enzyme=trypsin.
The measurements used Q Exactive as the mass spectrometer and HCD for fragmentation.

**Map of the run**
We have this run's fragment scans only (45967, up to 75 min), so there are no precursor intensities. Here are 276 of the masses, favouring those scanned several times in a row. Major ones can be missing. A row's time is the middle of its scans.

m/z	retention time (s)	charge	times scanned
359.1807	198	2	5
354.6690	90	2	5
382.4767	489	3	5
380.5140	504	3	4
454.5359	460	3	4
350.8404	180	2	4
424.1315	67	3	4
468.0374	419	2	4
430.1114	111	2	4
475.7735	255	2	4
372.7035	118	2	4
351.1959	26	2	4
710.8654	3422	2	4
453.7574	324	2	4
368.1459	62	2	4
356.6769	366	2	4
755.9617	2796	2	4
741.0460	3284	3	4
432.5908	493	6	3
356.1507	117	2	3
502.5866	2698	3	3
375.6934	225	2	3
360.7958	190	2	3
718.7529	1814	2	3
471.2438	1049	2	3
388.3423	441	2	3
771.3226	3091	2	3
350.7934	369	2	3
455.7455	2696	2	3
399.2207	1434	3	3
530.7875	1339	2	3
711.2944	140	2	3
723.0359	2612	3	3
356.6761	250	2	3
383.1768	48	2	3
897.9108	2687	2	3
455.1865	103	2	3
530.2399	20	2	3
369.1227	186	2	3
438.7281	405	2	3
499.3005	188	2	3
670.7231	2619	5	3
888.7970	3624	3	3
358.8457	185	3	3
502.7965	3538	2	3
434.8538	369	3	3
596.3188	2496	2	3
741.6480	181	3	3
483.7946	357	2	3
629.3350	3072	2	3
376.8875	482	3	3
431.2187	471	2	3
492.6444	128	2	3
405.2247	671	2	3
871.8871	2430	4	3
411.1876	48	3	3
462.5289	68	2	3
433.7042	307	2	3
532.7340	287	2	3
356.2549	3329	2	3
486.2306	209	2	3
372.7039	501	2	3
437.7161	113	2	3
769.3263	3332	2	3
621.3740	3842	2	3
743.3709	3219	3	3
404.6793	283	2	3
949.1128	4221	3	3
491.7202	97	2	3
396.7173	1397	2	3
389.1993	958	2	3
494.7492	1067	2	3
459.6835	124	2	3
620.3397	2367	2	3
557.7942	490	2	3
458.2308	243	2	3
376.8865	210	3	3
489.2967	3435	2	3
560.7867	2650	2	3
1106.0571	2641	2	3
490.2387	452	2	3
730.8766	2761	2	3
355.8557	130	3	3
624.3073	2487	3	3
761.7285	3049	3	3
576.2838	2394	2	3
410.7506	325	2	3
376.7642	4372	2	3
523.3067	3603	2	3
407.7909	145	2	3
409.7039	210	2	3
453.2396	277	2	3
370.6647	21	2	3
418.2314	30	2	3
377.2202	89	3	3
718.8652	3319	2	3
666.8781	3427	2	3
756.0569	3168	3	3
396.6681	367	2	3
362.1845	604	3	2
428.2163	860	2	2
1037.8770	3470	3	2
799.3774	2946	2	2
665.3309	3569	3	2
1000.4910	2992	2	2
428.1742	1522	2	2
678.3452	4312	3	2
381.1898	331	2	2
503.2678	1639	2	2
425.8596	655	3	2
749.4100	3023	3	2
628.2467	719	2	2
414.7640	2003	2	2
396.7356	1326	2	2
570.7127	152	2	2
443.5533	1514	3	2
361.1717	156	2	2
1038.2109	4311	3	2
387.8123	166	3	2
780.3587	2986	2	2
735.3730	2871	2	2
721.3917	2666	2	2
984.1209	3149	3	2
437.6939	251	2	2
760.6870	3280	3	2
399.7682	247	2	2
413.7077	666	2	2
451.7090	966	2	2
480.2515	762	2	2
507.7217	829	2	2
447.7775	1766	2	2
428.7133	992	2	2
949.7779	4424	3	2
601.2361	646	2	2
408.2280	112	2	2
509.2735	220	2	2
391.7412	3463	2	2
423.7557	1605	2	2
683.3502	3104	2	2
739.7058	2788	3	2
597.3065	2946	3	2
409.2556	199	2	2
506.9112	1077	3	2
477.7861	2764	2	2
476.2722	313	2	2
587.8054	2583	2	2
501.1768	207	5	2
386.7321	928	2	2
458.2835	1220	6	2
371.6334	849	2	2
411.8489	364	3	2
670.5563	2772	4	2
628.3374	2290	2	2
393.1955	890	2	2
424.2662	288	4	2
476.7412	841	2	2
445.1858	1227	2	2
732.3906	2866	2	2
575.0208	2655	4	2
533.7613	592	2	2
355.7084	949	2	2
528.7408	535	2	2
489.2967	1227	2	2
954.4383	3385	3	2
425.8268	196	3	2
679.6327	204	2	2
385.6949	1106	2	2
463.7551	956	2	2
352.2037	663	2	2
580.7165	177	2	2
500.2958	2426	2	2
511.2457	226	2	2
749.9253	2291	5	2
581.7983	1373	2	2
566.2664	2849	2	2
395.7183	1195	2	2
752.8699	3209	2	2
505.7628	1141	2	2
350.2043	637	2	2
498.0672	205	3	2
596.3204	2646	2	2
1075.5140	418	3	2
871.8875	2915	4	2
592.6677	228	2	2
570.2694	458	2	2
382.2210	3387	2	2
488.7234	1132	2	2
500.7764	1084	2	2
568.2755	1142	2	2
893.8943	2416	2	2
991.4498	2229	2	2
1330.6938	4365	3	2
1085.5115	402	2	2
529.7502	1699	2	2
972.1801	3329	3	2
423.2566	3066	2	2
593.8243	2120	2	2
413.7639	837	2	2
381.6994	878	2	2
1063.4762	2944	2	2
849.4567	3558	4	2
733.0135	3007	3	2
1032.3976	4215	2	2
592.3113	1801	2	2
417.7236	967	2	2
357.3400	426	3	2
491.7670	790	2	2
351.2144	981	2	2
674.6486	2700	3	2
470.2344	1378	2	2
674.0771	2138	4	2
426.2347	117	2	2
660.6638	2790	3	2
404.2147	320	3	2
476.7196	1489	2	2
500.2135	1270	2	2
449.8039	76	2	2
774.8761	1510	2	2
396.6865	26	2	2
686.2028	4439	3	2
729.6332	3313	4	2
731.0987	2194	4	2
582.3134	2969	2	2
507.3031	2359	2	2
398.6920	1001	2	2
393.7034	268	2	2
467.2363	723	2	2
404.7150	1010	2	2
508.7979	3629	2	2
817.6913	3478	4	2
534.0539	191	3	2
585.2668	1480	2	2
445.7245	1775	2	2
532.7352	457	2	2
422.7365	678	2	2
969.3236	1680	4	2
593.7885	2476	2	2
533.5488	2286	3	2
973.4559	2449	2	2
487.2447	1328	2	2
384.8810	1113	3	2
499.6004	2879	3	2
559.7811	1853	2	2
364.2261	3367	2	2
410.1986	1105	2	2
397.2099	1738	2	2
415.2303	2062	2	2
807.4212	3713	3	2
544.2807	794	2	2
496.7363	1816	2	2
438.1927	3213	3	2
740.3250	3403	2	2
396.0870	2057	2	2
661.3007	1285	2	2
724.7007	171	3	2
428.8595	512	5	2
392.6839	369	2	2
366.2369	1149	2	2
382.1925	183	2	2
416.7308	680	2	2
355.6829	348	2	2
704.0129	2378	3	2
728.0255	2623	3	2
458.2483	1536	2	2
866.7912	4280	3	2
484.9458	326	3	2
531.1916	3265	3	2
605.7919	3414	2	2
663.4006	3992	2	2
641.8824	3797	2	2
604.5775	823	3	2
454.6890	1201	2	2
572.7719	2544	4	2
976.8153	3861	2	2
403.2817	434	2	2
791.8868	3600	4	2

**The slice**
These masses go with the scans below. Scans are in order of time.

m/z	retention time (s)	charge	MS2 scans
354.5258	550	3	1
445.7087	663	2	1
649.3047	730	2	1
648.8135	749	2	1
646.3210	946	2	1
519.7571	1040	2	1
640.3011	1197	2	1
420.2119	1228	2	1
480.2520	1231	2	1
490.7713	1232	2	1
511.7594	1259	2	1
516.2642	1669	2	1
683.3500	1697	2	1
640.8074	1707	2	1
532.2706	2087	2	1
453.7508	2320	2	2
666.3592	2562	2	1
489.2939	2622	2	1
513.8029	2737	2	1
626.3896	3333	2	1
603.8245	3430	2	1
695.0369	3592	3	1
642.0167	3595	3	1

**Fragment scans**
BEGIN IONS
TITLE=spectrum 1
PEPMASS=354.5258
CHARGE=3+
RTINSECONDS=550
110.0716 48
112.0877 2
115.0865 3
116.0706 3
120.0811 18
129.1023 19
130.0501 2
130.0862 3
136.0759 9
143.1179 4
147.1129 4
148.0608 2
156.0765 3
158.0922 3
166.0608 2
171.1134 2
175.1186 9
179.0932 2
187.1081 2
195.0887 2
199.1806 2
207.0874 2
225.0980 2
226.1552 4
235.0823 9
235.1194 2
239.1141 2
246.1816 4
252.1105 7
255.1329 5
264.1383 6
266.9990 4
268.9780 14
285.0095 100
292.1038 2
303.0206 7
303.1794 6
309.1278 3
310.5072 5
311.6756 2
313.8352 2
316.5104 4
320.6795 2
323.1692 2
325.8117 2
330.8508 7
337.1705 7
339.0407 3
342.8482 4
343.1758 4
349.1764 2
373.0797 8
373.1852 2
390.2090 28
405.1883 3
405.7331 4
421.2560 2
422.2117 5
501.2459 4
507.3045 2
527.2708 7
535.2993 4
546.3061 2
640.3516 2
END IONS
Peak assignments: 175.1186 is y1 +R | 303.1794 is y3 +GA | 390.2090 is y4 +S | 527.2708 is y5 +H | 264.1383 is y5++ | 640.3516 is y6 +L | 320.6795 is y6++ | 405.7331 is y8++ +GL | 316.5104 is y9+++ +H | 252.1105 is b2 +NH | 309.1278 is b3 +G | 422.2117 is b4 +L | 535.2993 is b5 +L | 158.0922 is y1-NH3 | 373.1852 is y4-NH3 | 255.1329 is y5-H2O++ | 311.6756 is y6-H2O++ | 235.0823 is b2-NH3 | 292.1038 is b3-NH3 | 405.1883 is b4-NH3 | 507.3045 is a5 | 421.2560 is HGLL internal | 110.0716 is immonium H | 112.0877 is immonium R-NH3
Best candidate: NHGLLHSGAR - near certain

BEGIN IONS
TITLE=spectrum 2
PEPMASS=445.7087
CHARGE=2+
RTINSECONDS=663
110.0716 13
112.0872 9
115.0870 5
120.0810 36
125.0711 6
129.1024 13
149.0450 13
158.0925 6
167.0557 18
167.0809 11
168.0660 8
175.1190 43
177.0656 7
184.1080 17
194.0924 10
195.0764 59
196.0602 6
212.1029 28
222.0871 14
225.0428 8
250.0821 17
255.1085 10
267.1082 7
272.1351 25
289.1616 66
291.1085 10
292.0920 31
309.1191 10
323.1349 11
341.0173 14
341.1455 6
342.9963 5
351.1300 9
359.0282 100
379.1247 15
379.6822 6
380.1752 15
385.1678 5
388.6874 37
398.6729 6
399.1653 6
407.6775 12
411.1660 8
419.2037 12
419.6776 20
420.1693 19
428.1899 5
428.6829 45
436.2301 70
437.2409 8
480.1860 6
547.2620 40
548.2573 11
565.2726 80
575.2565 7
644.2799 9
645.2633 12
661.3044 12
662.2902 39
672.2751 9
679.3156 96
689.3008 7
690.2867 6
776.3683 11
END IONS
Peak assignments: 175.1190 is y1 +R | 289.1616 is y2 +N | 436.2301 is y3 +F | 565.2726 is y4 +E | 679.3156 is y5 +N | 776.3683 is y6 +P | 388.6874 is y6++ | 212.1029 is b2 +NP | 158.0925 is y1-NH3 | 272.1351 is y2-NH3 | 419.2037 is y3-NH3 | 547.2620 is y4-H2O | 661.3044 is y5-H2O | 662.2902 is y5-NH3 | 379.6822 is y6-H2O++ | 380.1752 is y6-NH3++ | 194.0924 is b2-H2O | 195.0764 is b2-NH3 | 309.1191 is b3-NH3 | 184.1080 is a2 | 323.1349 is PNE-H2O internal | 341.1455 is PNE internal | 112.0872 is immonium R-NH3 | 120.0810 is immonium F
Best candidate: NPNEFNR - near certain

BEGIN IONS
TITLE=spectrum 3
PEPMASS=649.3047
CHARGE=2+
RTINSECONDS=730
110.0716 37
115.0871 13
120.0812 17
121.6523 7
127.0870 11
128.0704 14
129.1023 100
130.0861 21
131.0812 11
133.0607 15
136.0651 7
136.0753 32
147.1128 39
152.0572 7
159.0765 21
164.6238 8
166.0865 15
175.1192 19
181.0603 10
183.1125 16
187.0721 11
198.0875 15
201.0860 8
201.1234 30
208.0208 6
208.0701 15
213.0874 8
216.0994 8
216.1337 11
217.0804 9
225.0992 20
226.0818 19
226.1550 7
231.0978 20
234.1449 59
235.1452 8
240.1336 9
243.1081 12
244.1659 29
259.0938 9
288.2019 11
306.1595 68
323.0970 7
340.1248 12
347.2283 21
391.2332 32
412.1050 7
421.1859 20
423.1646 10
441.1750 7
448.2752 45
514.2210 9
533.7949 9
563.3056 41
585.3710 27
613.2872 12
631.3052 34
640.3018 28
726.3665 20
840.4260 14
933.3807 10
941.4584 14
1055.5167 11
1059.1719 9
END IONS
Peak assignments: 147.1128 is y1 +K | 234.1449 is y2 +S | 347.2283 is y3 +L | 448.2752 is y4 +T | 563.3056 is y5 +N[Deamidated] | 726.3665 is y6 +Y | 941.4584 is y8 +TN | 243.1081 is b2 +QN | 129.1023 is y1-H2O | 130.0861 is y1-NH3 | 216.1337 is y2-H2O | 225.0992 is b2-H2O | 226.0818 is b2-NH3 | 340.1248 is b3-NH3 | 441.1750 is b4-NH3 | 933.3807 is b8-H2O | 640.3018 is precursor-H2O++ | 136.0753 is immonium Y
Best candidate: QNNTNYN[Deamidated]TLSK - near certain

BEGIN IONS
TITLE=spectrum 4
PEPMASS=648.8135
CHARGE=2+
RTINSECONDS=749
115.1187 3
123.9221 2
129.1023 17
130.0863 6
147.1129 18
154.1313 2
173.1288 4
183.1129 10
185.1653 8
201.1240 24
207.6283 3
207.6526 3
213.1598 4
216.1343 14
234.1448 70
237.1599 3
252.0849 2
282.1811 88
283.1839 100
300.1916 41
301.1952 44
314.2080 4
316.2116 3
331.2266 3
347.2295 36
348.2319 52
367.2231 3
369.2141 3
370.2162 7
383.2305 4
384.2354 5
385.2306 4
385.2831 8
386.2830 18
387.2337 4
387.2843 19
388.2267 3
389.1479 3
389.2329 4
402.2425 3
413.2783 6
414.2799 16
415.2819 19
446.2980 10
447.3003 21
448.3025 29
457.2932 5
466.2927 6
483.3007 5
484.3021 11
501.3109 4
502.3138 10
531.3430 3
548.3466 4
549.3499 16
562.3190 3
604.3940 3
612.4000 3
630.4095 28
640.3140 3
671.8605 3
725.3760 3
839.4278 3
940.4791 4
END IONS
Compared with scan 3, the neutral mass is about 0.98 Da lighter. The peaks in common include scan 3's y1, y2 and y3. Shifted by that mass: scan 3's y5 to 562.3190, y6 to 725.3760, y8 to 940.4791.
Peak assignments: 147.1129 is y1 +K | 234.1448 is y2 +S | 347.2295 is y3 +L | 562.3190 is y5 +NT | 725.3760 is y6 +Y | 839.4278 is y7 +N | 940.4791 is y8 +T | 129.1023 is y1-H2O | 130.0863 is y1-NH3 | 216.1343 is y2-H2O
Best candidate: QNNTNYNTLSK - near certain

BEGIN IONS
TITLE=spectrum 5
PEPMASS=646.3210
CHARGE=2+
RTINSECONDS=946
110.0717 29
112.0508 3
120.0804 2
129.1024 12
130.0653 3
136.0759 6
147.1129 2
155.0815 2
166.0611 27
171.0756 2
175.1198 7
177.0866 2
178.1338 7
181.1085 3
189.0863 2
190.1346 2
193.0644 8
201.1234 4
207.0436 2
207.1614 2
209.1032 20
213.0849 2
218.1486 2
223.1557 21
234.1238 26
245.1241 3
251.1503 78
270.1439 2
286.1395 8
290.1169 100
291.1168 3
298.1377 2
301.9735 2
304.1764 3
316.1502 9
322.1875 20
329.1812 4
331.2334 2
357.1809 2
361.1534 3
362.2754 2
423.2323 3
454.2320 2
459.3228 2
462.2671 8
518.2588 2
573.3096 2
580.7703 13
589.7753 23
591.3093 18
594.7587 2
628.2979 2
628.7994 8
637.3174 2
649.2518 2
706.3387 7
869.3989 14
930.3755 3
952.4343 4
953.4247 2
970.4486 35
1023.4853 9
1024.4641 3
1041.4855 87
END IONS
Peak assignments: 175.1198 is y1 +R | 462.2671 is y4 +SIS | 591.3093 is y5 +E | 706.3387 is y6 +D | 869.3989 is y7 +Y | 970.4486 is y8 +T | 1041.4855 is y9 +A | 589.7753 is y10++ +H | 251.1503 is b2 +LH | 322.1875 is b3 +A | 423.2323 is b4 +T | 245.1241 is y2-NH3 | 952.4343 is y8-H2O | 953.4247 is y8-NH3 | 1024.4641 is y9-NH3 | 580.7703 is y10-H2O++ | 304.1764 is b3-H2O | 223.1557 is a2 | 637.3174 is precursor-H2O++ | 181.1085 is HA-CO internal | 201.1234 is SI internal | 209.1032 is HA internal | 110.0717 is immonium H | 136.0759 is immonium Y
Best candidate: LHATYDESISR - near certain

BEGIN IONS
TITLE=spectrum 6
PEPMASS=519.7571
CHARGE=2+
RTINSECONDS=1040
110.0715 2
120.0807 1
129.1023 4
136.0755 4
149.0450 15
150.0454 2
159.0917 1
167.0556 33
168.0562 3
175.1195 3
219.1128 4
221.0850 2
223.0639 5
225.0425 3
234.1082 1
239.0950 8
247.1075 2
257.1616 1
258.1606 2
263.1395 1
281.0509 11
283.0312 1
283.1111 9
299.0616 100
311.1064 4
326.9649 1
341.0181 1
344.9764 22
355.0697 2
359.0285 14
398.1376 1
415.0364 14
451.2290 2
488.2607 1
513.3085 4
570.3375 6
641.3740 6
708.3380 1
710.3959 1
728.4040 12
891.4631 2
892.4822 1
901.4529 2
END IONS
Peak assignments: 175.1195 is y1 +R | 257.1616 is y5++ | 570.3375 is y6 +G | 641.3740 is y7 +A | 728.4040 is y8 +S | 891.4631 is y9 +Y | 311.1064 is b2 +M[Oxidation]Y | 398.1376 is b3 +S | 710.3959 is y8-H2O | 247.1075 is b2-CH4SO | 283.1111 is a2 | 136.0755 is immonium Y
Best candidate: M[Oxidation]YSAGPAGIR - near certain

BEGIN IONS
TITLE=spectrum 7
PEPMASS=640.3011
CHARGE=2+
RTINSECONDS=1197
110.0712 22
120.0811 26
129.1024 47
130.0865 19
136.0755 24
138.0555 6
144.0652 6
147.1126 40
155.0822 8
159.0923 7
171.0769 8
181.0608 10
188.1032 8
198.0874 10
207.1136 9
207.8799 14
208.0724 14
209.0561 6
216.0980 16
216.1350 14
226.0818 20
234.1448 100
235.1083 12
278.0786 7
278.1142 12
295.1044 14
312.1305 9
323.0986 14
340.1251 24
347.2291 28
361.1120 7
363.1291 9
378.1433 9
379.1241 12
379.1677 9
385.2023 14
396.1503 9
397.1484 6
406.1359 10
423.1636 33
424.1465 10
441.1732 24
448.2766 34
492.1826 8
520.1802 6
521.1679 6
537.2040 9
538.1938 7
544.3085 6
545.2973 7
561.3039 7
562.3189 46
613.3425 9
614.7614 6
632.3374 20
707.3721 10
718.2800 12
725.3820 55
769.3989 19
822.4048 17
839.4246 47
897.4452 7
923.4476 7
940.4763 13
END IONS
Relative to scan 4, the neutral mass is about 17.02 Da lighter. The peaks in common include scan 4's y1, y2, y3, y5, y6, y7 and y8.
Peak assignments: 147.1126 is y1 +K | 234.1448 is y2 +S | 347.2291 is y3 +L | 448.2766 is y4 +T | 562.3189 is y5 +N | 725.3820 is y6 +Y | 839.4246 is y7 +N | 940.4763 is y8 +T | 226.0818 is b2 +[Gln->pyro-Glu]-QN | 340.1251 is b3 +N | 441.1732 is b4 +T | 718.2800 is b6 +NY | 129.1024 is y1-H2O | 130.0865 is y1-NH3 | 216.1350 is y2-H2O | 544.3085 is y5-H2O | 545.2973 is y5-NH3 | 707.3721 is y6-H2O | 822.4048 is y7-NH3 | 923.4476 is y8-NH3 | 208.0724 is b2-H2O | 209.0561 is b2-NH3 | 323.0986 is b3-NH3 | 423.1636 is b4-H2O | 424.1465 is b4-NH3 | 537.2040 is b5-H2O | 538.1938 is b5-NH3 | 198.0874 is a2 | 312.1305 is a3 | 188.1032 is NT-CO internal | 216.0980 is NT internal | 278.1142 is NY internal | 136.0755 is immonium Y
Best candidate: [Gln->pyro-Glu]-QNNTNYNTLSK - near certain

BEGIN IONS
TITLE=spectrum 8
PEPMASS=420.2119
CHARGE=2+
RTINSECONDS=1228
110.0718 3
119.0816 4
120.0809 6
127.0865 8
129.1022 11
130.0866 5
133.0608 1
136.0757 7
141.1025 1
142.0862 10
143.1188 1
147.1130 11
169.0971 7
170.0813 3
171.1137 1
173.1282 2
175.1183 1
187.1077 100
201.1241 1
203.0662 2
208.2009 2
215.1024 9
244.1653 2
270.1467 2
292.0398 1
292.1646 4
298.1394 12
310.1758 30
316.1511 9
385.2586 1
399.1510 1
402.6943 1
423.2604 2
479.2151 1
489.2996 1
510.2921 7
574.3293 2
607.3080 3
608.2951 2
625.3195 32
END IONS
Peak assignments: 147.1130 is y1 +K | 310.1758 is y2 +Y | 423.2604 is y3 +I | 510.2921 is y4 +S | 625.3195 is y5 +D | 215.1024 is b2 +DV | 129.1022 is y1-H2O | 130.0866 is y1-NH3 | 292.1646 is y2-H2O | 607.3080 is y5-H2O | 608.2951 is y5-NH3 | 399.1510 is b4-H2O | 187.1077 is a2 | 173.1282 is SI-CO internal | 201.1241 is SI internal | 203.0662 is DS internal | 298.1394 is DSI-H2O internal | 316.1511 is DSI internal | 479.2151 is DSIY internal | 136.0757 is immonium Y
Best candidate: DVDSIYK - near certain

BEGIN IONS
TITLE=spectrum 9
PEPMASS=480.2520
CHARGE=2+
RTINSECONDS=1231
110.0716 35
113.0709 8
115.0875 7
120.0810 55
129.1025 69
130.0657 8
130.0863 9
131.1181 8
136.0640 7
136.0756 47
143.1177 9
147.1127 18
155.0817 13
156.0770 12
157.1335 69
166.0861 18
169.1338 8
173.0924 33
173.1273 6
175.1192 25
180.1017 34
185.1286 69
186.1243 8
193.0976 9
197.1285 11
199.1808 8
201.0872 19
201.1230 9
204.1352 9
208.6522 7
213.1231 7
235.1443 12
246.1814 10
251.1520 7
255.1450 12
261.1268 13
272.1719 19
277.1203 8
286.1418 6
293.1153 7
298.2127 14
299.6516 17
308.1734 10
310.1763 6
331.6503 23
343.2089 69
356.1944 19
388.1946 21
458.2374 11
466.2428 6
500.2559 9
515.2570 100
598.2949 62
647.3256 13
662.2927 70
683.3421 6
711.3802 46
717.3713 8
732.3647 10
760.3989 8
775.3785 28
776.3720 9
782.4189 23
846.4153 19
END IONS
Peak assignments: 175.1192 is y1 +R | 272.1719 is y2 +P | 343.2089 is y3 +A | 458.2374 is y4 +D | 515.2570 is y5 +G | 662.2927 is y6 +M[Oxidation] | 331.6503 is y6++ | 775.3785 is y7 +L | 388.1946 is y7++ | 846.4153 is y8 +A | 185.1286 is b2 +LA | 298.2127 is b3 +L | 255.1450 is y2-NH3 | 598.2949 is y6-CH4SO | 299.6516 is y6-CH4SO++ | 711.3802 is y7-CH4SO | 356.1944 is y7-CH4SO++ | 782.4189 is y8-CH4SO | 157.1335 is a2 | 261.1268 is LM[Oxidation] internal
Best candidate: LALM[Oxidation]GDAPR - near certain

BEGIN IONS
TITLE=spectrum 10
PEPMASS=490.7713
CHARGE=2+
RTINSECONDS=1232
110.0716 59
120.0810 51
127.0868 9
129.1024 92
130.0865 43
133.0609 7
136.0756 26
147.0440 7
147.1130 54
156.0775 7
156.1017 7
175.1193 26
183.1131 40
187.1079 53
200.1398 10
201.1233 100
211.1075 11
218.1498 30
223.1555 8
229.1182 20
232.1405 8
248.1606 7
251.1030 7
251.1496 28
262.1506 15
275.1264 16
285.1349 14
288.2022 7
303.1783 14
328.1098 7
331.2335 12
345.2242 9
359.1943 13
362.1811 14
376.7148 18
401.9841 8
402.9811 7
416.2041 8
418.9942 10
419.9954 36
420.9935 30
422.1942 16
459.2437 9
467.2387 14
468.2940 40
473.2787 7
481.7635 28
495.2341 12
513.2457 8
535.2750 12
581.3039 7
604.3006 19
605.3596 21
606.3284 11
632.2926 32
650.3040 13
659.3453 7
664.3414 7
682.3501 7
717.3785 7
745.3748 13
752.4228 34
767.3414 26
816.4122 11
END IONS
Peak assignments: 147.1130 is y1 +K | 218.1498 is y2 +A | 331.2335 is y3 +L | 468.2940 is y4 +H | 303.1783 is y5++ +H | 752.4228 is y6 +F | 376.7148 is y6++ | 229.1182 is b2 +EV | 513.2457 is b4 +FH | 650.3040 is b5 +H | 129.1024 is y1-H2O | 130.0865 is y1-NH3 | 200.1398 is y2-H2O | 211.1075 is b2-H2O | 495.2341 is b4-H2O | 632.2926 is b5-H2O | 745.3748 is b6-H2O | 816.4122 is b7-H2O | 201.1233 is a2 | 481.7635 is precursor-H2O++ | 223.1555 is HL-CO internal | 251.1496 is HL internal | 275.1264 is HH internal | 285.1349 is FH internal | 422.1942 is FHH internal | 459.2437 is HHLA internal | 535.2750 is FHHL internal | 110.0716 is immonium H | 120.0810 is immonium F
Best candidate: EVFHHLAK - near certain

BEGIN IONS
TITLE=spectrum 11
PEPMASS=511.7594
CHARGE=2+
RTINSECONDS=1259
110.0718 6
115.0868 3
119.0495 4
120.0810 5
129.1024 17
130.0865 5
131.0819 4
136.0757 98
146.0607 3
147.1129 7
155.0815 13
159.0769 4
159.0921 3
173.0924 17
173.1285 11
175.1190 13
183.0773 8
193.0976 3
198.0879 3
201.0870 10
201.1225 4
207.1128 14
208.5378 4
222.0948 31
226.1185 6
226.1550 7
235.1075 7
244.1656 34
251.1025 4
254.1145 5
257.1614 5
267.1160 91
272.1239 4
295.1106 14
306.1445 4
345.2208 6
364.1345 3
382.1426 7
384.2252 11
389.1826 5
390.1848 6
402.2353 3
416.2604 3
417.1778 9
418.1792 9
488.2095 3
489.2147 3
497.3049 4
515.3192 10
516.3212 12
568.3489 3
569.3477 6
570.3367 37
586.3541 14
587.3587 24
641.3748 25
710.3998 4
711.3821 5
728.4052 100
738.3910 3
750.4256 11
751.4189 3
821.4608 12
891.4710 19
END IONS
Relative to scan 6, the neutral mass is about 16.00 Da lighter. Recurring here: that scan's y1, y5++, y6, y7, y8 and y9. Moved by the same mass: that scan's b2 to 295.1106, b3 to 382.1426.
Peak assignments: 175.1190 is y1 +R | 345.2208 is y3 +GI | 416.2604 is y4 +A | 257.1614 is y5++ +P | 570.3367 is y6 +G | 641.3748 is y7 +A | 728.4052 is y8 +S | 891.4710 is y9 +Y | 295.1106 is b2 +MY | 382.1426 is b3 +S | 710.3998 is y8-H2O | 711.3821 is y8-NH3 | 364.1345 is b3-H2O | 267.1160 is a2 | 131.0819 is SA-CO internal | 155.0815 is GP internal | 159.0769 is SA internal | 226.1185 is AGP internal | 251.1025 is YS internal | 136.0757 is immonium Y
Best candidate: MYSAGPAGIR - near certain

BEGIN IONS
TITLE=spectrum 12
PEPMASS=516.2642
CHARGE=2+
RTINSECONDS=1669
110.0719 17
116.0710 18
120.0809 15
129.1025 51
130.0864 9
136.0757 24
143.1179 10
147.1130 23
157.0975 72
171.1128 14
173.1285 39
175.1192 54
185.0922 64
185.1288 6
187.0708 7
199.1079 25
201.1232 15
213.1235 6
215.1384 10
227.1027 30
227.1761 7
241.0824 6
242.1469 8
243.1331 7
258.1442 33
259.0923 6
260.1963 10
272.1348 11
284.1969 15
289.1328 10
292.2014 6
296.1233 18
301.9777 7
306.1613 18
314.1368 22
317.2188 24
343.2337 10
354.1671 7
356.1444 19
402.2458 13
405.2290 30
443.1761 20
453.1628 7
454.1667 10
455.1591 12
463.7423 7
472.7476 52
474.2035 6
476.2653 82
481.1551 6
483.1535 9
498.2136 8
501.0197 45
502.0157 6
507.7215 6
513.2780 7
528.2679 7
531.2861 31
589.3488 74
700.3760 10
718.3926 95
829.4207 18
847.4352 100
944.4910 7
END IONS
Peak assignments: 175.1192 is y1 +R | 306.1613 is y2 +M | 405.2290 is y3 +V | 476.2653 is y4 +A | 589.3488 is y5 +L | 718.3926 is y6 +E | 847.4352 is y7 +E | 944.4910 is y8 +P | 472.7476 is y8++ | 185.0922 is b2 +SP | 314.1368 is b3 +E | 443.1761 is b4 +E | 289.1328 is y2-NH3 | 700.3760 is y6-H2O | 829.4207 is y7-H2O | 463.7423 is y8-H2O++ | 296.1233 is b3-H2O | 157.0975 is a2 | 143.1179 is AV-CO internal | 171.1128 is AV internal | 185.1288 is LA internal | 199.1079 is PE-CO internal | 215.1384 is EL-CO internal | 227.1027 is PE internal | 241.0824 is EE-H2O internal | 243.1331 is EL internal | 259.0923 is EE internal | 284.1969 is LAV internal | 356.1444 is PEE internal
Best candidate: SPEELAVMR - near certain

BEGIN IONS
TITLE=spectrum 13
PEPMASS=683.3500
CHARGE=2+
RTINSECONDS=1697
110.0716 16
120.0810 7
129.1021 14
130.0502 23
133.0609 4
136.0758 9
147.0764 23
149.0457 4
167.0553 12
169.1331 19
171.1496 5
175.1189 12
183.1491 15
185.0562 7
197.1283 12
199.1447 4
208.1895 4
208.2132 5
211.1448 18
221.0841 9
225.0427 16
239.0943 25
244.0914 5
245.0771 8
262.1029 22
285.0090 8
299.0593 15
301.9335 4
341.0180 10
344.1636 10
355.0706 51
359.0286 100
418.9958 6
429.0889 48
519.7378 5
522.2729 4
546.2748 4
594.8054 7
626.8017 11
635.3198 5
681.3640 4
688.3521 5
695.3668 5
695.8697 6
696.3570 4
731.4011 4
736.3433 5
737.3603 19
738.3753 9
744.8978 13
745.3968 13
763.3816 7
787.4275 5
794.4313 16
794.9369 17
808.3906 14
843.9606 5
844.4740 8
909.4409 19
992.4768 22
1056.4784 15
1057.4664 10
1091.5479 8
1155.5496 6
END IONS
Peak assignments: 175.1189 is y1 +R | 737.3603 is y6 | 808.3906 is y7 +A | 909.4409 is y8 +T | 1056.4784 is y9 +M[Oxidation] | 1155.5496 is y10 +V | 626.8017 is y11++ +P | 211.1448 is b2 +LP | 992.4768 is y9-CH4SO | 519.7378 is y9-H2O++ | 1091.5479 is y10-CH4SO | 594.8054 is y11-CH4SO++ | 183.1491 is a2 | 120.0810 is immonium F
Best candidate: LPVM[Oxidation]TAGTEFQR - near certain

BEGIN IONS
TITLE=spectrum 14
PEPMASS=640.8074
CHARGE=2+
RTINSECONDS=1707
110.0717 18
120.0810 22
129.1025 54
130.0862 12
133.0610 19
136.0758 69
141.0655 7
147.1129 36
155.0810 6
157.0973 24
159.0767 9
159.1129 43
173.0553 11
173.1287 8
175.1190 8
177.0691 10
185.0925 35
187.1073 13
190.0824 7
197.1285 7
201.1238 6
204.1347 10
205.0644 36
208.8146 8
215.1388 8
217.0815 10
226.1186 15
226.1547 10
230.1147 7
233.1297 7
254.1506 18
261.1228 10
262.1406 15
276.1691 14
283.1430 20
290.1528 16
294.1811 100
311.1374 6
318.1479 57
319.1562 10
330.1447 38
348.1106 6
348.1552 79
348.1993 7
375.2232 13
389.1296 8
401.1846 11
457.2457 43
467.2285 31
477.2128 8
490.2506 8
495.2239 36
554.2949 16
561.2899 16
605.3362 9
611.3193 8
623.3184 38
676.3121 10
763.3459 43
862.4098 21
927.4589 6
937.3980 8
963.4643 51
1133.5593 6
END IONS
Peak assignments: 147.1129 is y1 +K | 262.1406 is y2 +D | 375.2232 is y3 +L | 490.2506 is y4 +D | 561.2899 is y5 +A | 676.3121 is y6 +D | 763.3459 is y7 +S | 862.4098 is y8 +V | 963.4643 is y9 +T | 1133.5593 is y11 +GI | 205.0644 is b2 +M[Oxidation]G | 318.1479 is b3 +I | 129.1025 is y1-H2O | 130.0862 is y1-NH3 | 330.1447 is y6-NH3++ | 141.0655 is b2-CH4SO | 254.1506 is b3-CH4SO | 401.1846 is b4-H2O | 177.0691 is a2 | 290.1528 is a3 | 389.1296 is SDAD internal
Best candidate: M[Oxidation]GITVSDADLDK - near certain

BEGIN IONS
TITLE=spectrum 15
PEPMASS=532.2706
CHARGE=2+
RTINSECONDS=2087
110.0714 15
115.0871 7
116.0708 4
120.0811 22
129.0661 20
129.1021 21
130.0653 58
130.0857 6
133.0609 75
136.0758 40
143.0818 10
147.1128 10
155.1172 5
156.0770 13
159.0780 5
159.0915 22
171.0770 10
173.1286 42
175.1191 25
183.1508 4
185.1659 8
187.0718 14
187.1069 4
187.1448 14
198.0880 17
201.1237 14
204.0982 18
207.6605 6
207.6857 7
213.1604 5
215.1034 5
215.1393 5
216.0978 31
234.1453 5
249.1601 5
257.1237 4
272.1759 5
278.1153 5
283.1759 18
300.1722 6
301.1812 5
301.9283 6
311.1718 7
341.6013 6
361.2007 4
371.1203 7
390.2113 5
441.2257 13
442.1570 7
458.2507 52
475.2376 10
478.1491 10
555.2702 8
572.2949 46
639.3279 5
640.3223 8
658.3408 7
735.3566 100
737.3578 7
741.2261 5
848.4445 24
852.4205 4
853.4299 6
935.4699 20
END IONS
Peak assignments: 175.1191 is y1 +R | 361.2007 is y2 +W | 458.2507 is y3 +P | 572.2949 is y4 +N | 735.3566 is y5 +Y | 848.4445 is y6 +L | 935.4699 is y7 +S | 129.0661 is b2 +GA | 216.0978 is b3 +S | 441.2257 is y3-NH3 | 555.2702 is y4-NH3 | 198.0880 is b3-H2O | 311.1718 is b4-H2O | 159.0780 is AS internal | 173.1286 is SL-CO internal | 201.1237 is SL internal | 278.1153 is YN internal | 136.0758 is immonium Y | 159.0915 is immonium W
Best candidate: GASLYNPWR - likely; GASIYNPWR - long shot
Leucine and isoleucine cannot be told apart here.

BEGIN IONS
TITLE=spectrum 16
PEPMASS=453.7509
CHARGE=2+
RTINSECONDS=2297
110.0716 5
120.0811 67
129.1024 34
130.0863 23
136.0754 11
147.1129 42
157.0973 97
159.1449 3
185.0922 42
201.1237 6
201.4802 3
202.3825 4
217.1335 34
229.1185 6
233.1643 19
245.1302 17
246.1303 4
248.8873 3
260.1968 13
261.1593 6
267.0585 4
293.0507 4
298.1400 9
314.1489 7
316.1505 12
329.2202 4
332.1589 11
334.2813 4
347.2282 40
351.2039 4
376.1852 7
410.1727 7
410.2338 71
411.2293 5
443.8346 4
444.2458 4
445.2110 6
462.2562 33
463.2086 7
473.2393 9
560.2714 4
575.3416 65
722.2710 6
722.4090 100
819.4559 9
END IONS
Peak assignments: 147.1129 is y1 +K | 260.1968 is y2 +L | 347.2282 is y3 +S | 462.2562 is y4 +D | 575.3416 is y5 +L | 722.4090 is y6 +F | 819.4559 is y7 +P | 410.2338 is y7++ | 185.0922 is b2 +SP | 332.1589 is b3 +F | 560.2714 is b5 +LD | 129.1024 is y1-H2O | 130.0863 is y1-NH3 | 329.2202 is y3-H2O | 444.2458 is y4-H2O | 314.1489 is b3-H2O | 157.0973 is a2 | 201.1237 is SL internal | 217.1335 is PF-CO internal | 229.1185 is LD internal | 233.1643 is FL-CO internal | 245.1302 is PF internal | 261.1593 is FL internal | 298.1400 is LDS-H2O internal | 316.1505 is LDS internal | 376.1852 is FLD internal | 473.2393 is PFLD internal | 120.0811 is immonium F
Best candidate: SPFLDSLK - near certain

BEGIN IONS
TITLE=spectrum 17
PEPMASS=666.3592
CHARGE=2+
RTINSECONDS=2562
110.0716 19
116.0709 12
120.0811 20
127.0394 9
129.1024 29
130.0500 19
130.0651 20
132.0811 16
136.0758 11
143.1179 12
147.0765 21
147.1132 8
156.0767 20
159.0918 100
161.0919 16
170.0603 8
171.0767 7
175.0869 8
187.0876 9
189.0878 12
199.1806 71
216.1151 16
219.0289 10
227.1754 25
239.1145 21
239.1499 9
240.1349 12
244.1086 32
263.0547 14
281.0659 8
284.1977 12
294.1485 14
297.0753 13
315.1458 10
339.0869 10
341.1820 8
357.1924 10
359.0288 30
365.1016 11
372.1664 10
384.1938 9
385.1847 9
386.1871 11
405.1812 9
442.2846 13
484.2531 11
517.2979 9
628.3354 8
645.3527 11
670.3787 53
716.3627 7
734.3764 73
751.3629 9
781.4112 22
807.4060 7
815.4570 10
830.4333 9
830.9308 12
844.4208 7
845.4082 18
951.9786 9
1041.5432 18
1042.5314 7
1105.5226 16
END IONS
Peak assignments: 147.1132 is y1 +K | 294.1485 is y2 +M[Oxidation] | 734.3764 is y6 | 227.1754 is b2 +LL | 284.1977 is b3 +G | 129.1024 is y1-H2O | 405.1812 is y3-H2O | 670.3787 is y6-CH4SO | 716.3627 is y6-H2O | 844.4208 is y7-H2O | 845.4082 is y7-NH3 | 1041.5432 is y9-CH4SO | 199.1806 is a2 | 357.1924 is LGW internal | 372.1664 is GWQ internal | 159.0918 is immonium W
Best candidate: LLGWQPTIEM[Oxidation]K - near certain

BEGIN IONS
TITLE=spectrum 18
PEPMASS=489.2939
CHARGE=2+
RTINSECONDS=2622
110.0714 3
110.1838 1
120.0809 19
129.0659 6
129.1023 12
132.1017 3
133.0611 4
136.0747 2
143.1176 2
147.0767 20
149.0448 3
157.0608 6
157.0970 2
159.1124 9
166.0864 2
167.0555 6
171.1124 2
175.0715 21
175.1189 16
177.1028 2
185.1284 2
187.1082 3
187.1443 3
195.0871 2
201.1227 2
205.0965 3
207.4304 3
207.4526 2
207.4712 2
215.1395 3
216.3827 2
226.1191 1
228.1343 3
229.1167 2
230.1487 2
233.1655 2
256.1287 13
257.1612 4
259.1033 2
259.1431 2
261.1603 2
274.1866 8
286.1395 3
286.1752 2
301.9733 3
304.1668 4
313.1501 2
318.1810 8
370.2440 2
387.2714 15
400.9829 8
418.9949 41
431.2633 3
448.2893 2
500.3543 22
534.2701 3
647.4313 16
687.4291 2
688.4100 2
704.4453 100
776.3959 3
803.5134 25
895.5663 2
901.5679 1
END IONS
Peak assignments: 175.1189 is y1 +R | 274.1866 is y2 +V | 387.2714 is y3 +I | 500.3543 is y4 +L | 704.4453 is y6 +GF | 803.5134 is y7 +V | 175.0715 is b2 +SS | 257.1612 is y2-NH3 | 370.2440 is y3-NH3 | 157.0608 is b2-H2O | 256.1287 is b3-H2O | 313.1501 is b4-H2O | 147.0767 is a2 | 129.1023 is VG-CO internal | 157.0970 is VG internal | 159.1124 is SV-CO internal | 177.1028 is GF-CO internal | 187.1082 is SV internal | 205.0965 is GF internal | 233.1655 is FL-CO internal | 261.1603 is FL internal | 304.1668 is VGF internal | 318.1810 is GFL internal | 431.2633 is GFLI internal | 120.0809 is immonium F
Best candidate: SSVGFLIVR - near certain

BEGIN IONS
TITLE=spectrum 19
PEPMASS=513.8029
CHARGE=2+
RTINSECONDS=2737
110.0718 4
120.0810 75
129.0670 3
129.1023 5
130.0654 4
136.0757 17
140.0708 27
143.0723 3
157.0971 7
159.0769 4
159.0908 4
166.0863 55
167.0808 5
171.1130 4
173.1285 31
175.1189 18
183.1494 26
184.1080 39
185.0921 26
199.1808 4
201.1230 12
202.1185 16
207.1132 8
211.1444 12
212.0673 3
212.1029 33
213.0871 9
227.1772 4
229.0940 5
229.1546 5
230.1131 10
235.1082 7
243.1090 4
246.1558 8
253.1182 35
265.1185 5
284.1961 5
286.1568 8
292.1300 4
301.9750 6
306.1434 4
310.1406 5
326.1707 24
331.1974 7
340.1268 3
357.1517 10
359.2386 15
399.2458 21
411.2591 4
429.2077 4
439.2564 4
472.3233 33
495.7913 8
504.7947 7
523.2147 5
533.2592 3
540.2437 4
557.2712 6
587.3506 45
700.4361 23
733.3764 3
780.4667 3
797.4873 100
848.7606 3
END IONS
Peak assignments: 175.1189 is y1 +R | 246.1558 is y2 +A | 359.2386 is y3 +L | 472.3233 is y4 +I | 587.3506 is y5 +D | 700.4361 is y6 +L | 797.4873 is y7 +P | 399.2458 is y7++ | 230.1131 is b2 +QT | 780.4667 is y7-NH3 | 212.1029 is b2-H2O | 213.0871 is b2-NH3 | 310.1406 is b3-NH3 | 202.1185 is a2 | 504.7947 is precursor-H2O++ | 326.1707 is PLD internal | 439.2564 is PLDI internal
Best candidate: QTPLDILAR - near certain

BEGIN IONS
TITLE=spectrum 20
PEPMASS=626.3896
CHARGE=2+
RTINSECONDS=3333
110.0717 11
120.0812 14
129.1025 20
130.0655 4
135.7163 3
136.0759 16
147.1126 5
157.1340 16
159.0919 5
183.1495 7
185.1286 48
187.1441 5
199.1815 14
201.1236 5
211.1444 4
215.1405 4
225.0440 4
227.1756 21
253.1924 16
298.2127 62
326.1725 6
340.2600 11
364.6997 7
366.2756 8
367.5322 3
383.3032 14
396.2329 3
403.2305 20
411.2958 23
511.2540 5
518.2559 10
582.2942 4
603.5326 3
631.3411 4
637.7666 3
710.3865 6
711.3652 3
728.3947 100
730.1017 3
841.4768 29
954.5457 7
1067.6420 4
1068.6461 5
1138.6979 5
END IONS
Peak assignments: 147.1126 is y1 +K | 403.2305 is y4 +GQA | 518.2559 is y5 +N[Deamidated] | 631.3411 is y6 +L | 728.3947 is y7 +P | 364.6997 is y7++ | 841.4768 is y8 +L | 1067.6420 is y10 +LL | 185.1286 is b2 +IA | 298.2127 is b3 +L | 411.2958 is b4 +L | 129.1025 is y1-H2O | 201.1236 is y2-NH3 | 711.3652 is y7-NH3 | 157.1340 is a2 | 383.3032 is a4 | 183.1495 is LP-CO internal | 199.1815 is LL-CO internal | 211.1444 is LP internal | 227.1756 is LL internal | 326.1725 is PLN[Deamidated] internal | 340.2600 is LLL internal | 511.2540 is PLN[Deamidated]GQ internal | 1068.6461 is y10 isotope
Best candidate: IALLLPLN[Deamidated]GQAK - near certain

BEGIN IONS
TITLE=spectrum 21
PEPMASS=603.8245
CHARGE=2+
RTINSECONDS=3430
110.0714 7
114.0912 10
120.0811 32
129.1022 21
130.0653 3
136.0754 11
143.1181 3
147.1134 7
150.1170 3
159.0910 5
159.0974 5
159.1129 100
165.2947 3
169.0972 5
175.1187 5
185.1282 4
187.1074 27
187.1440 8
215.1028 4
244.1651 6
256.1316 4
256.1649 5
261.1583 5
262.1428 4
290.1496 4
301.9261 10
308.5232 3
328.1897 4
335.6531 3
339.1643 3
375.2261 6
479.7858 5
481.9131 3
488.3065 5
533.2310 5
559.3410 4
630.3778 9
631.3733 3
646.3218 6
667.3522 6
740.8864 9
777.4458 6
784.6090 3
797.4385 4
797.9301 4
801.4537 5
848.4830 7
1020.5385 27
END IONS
Peak assignments: 147.1134 is y1 +K | 262.1428 is y2 +D | 375.2261 is y3 +L | 488.3065 is y4 +L | 559.3410 is y5 +A | 630.3778 is y6 +A | 777.4458 is y7 +F | 848.4830 is y8 +A | 1020.5385 is y10 +GD | 187.1074 is b2 +SV | 129.1022 is y1-H2O | 169.0972 is b2-H2O | 159.1129 is a2 | 185.1282 is AL internal | 256.1649 is AAL internal | 290.1496 is AFA internal | 120.0811 is immonium F
Best candidate: SVGDAFAALLDK - near certain

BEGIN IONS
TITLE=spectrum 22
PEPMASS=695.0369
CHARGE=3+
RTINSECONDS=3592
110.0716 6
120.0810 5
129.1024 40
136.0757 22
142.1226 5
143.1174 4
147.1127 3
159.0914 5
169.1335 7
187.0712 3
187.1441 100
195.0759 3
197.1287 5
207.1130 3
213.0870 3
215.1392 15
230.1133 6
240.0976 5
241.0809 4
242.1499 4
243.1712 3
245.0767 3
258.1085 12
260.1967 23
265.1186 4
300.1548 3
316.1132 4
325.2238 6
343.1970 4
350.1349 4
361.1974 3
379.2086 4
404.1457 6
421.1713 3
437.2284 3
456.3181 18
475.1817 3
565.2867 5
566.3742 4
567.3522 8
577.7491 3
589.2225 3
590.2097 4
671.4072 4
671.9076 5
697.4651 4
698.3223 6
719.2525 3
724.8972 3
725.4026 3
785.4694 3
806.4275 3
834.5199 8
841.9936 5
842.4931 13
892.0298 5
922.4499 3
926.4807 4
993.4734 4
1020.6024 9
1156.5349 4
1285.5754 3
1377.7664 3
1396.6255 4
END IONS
Peak assignments: 260.1967 is y2 +KL | 456.3181 is y4 +PV | 697.4651 is y6 +IQ | 834.5199 is y7 +H | 1020.6024 is y8 +W | 567.3522 is y9++ +I | 1377.7664 is y11 +DE | 724.8972 is y12++ +A | 806.4275 is y13++ +Y | 215.1392 is b2 +TI | 343.1970 is b3 +Q | 243.1712 is y2-NH3 | 926.4807 is y15-NH3++ | 197.1287 is b2-H2O | 187.1441 is a2 | 187.0712 is AD internal | 230.1133 is QE-CO internal | 240.0976 is QE-H2O internal | 242.1499 is IQ internal | 245.0767 is DE internal | 258.1085 is QE internal | 316.1132 is ADE internal | 325.2238 is PVK internal | 350.1349 is YAD internal | 379.2086 is HIQ internal | 421.1713 is QEY internal | 437.2284 is IWH internal | 565.2867 is WHIQ internal | 110.0716 is immonium H | 136.0757 is immonium Y | 159.0914 is immonium W | 725.4026 is y12++ isotope
Best candidate: TIQEYADEIWHIQPVKL - near certain

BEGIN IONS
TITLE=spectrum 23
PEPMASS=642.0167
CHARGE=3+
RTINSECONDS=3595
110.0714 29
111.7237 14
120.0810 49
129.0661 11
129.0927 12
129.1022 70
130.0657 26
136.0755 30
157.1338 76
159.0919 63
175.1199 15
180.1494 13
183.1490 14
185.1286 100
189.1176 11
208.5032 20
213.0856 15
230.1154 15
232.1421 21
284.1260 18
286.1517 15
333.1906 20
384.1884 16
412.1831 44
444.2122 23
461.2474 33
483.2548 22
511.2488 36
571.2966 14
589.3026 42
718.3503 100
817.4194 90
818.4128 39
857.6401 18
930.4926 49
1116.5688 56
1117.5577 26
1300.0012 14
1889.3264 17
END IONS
Peak assignments: 175.1199 is y1 +R | 232.1421 is y2 +G | 333.1906 is y3 +T | 461.2474 is y4 +Q | 589.3026 is y5 +Q | 718.3503 is y6 +E | 817.4194 is y7 +V | 930.4926 is y8 +L | 1116.5688 is y9 +W | 185.1286 is b2 +AL | 444.2122 is y4-NH3 | 571.2966 is y5-H2O | 286.1517 is y5-H2O++ | 157.1338 is a2 | 129.0661 is AG internal | 213.0856 is PD internal | 230.1154 is QT internal | 284.1260 is PDA internal | 412.1831 is PDAGA internal | 511.2488 is PDAGAV internal | 159.0919 is immonium W
Best candidate: ALLPDAGAVWLVEQQTGR - near certain

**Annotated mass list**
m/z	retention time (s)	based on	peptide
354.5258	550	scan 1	NHGLLHSGAR
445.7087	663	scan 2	NPNEFNR
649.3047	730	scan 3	QNNTNYN[Deamidated]TLSK
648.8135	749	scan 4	QNNTNYNTLSK
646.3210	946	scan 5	LHATYDESISR
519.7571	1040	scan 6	M[Oxidation]YSAGPAGIR
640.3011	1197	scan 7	[Gln->pyro-Glu]-QNNTNYNTLSK
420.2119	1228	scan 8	DVDSIYK
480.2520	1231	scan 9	LALM[Oxidation]GDAPR
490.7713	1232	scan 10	EVFHHLAK
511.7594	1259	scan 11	MYSAGPAGIR
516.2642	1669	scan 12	SPEELAVMR
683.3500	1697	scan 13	LPVM[Oxidation]TAGTEFQR
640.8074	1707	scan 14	M[Oxidation]GITVSDADLDK
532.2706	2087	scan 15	GASLYNPWR (I or L uncertain)
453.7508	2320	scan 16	SPFLDSLK
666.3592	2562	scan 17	LLGWQPTIEM[Oxidation]K
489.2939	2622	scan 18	SSVGFLIVR
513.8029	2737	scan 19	QTPLDILAR
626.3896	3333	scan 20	IALLLPLN[Deamidated]GQAK
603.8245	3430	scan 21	SVGDAFAALLDK
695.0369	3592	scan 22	TIQEYADEIWHIQPVKL
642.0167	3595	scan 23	ALLPDAGAVWLVEQQTGR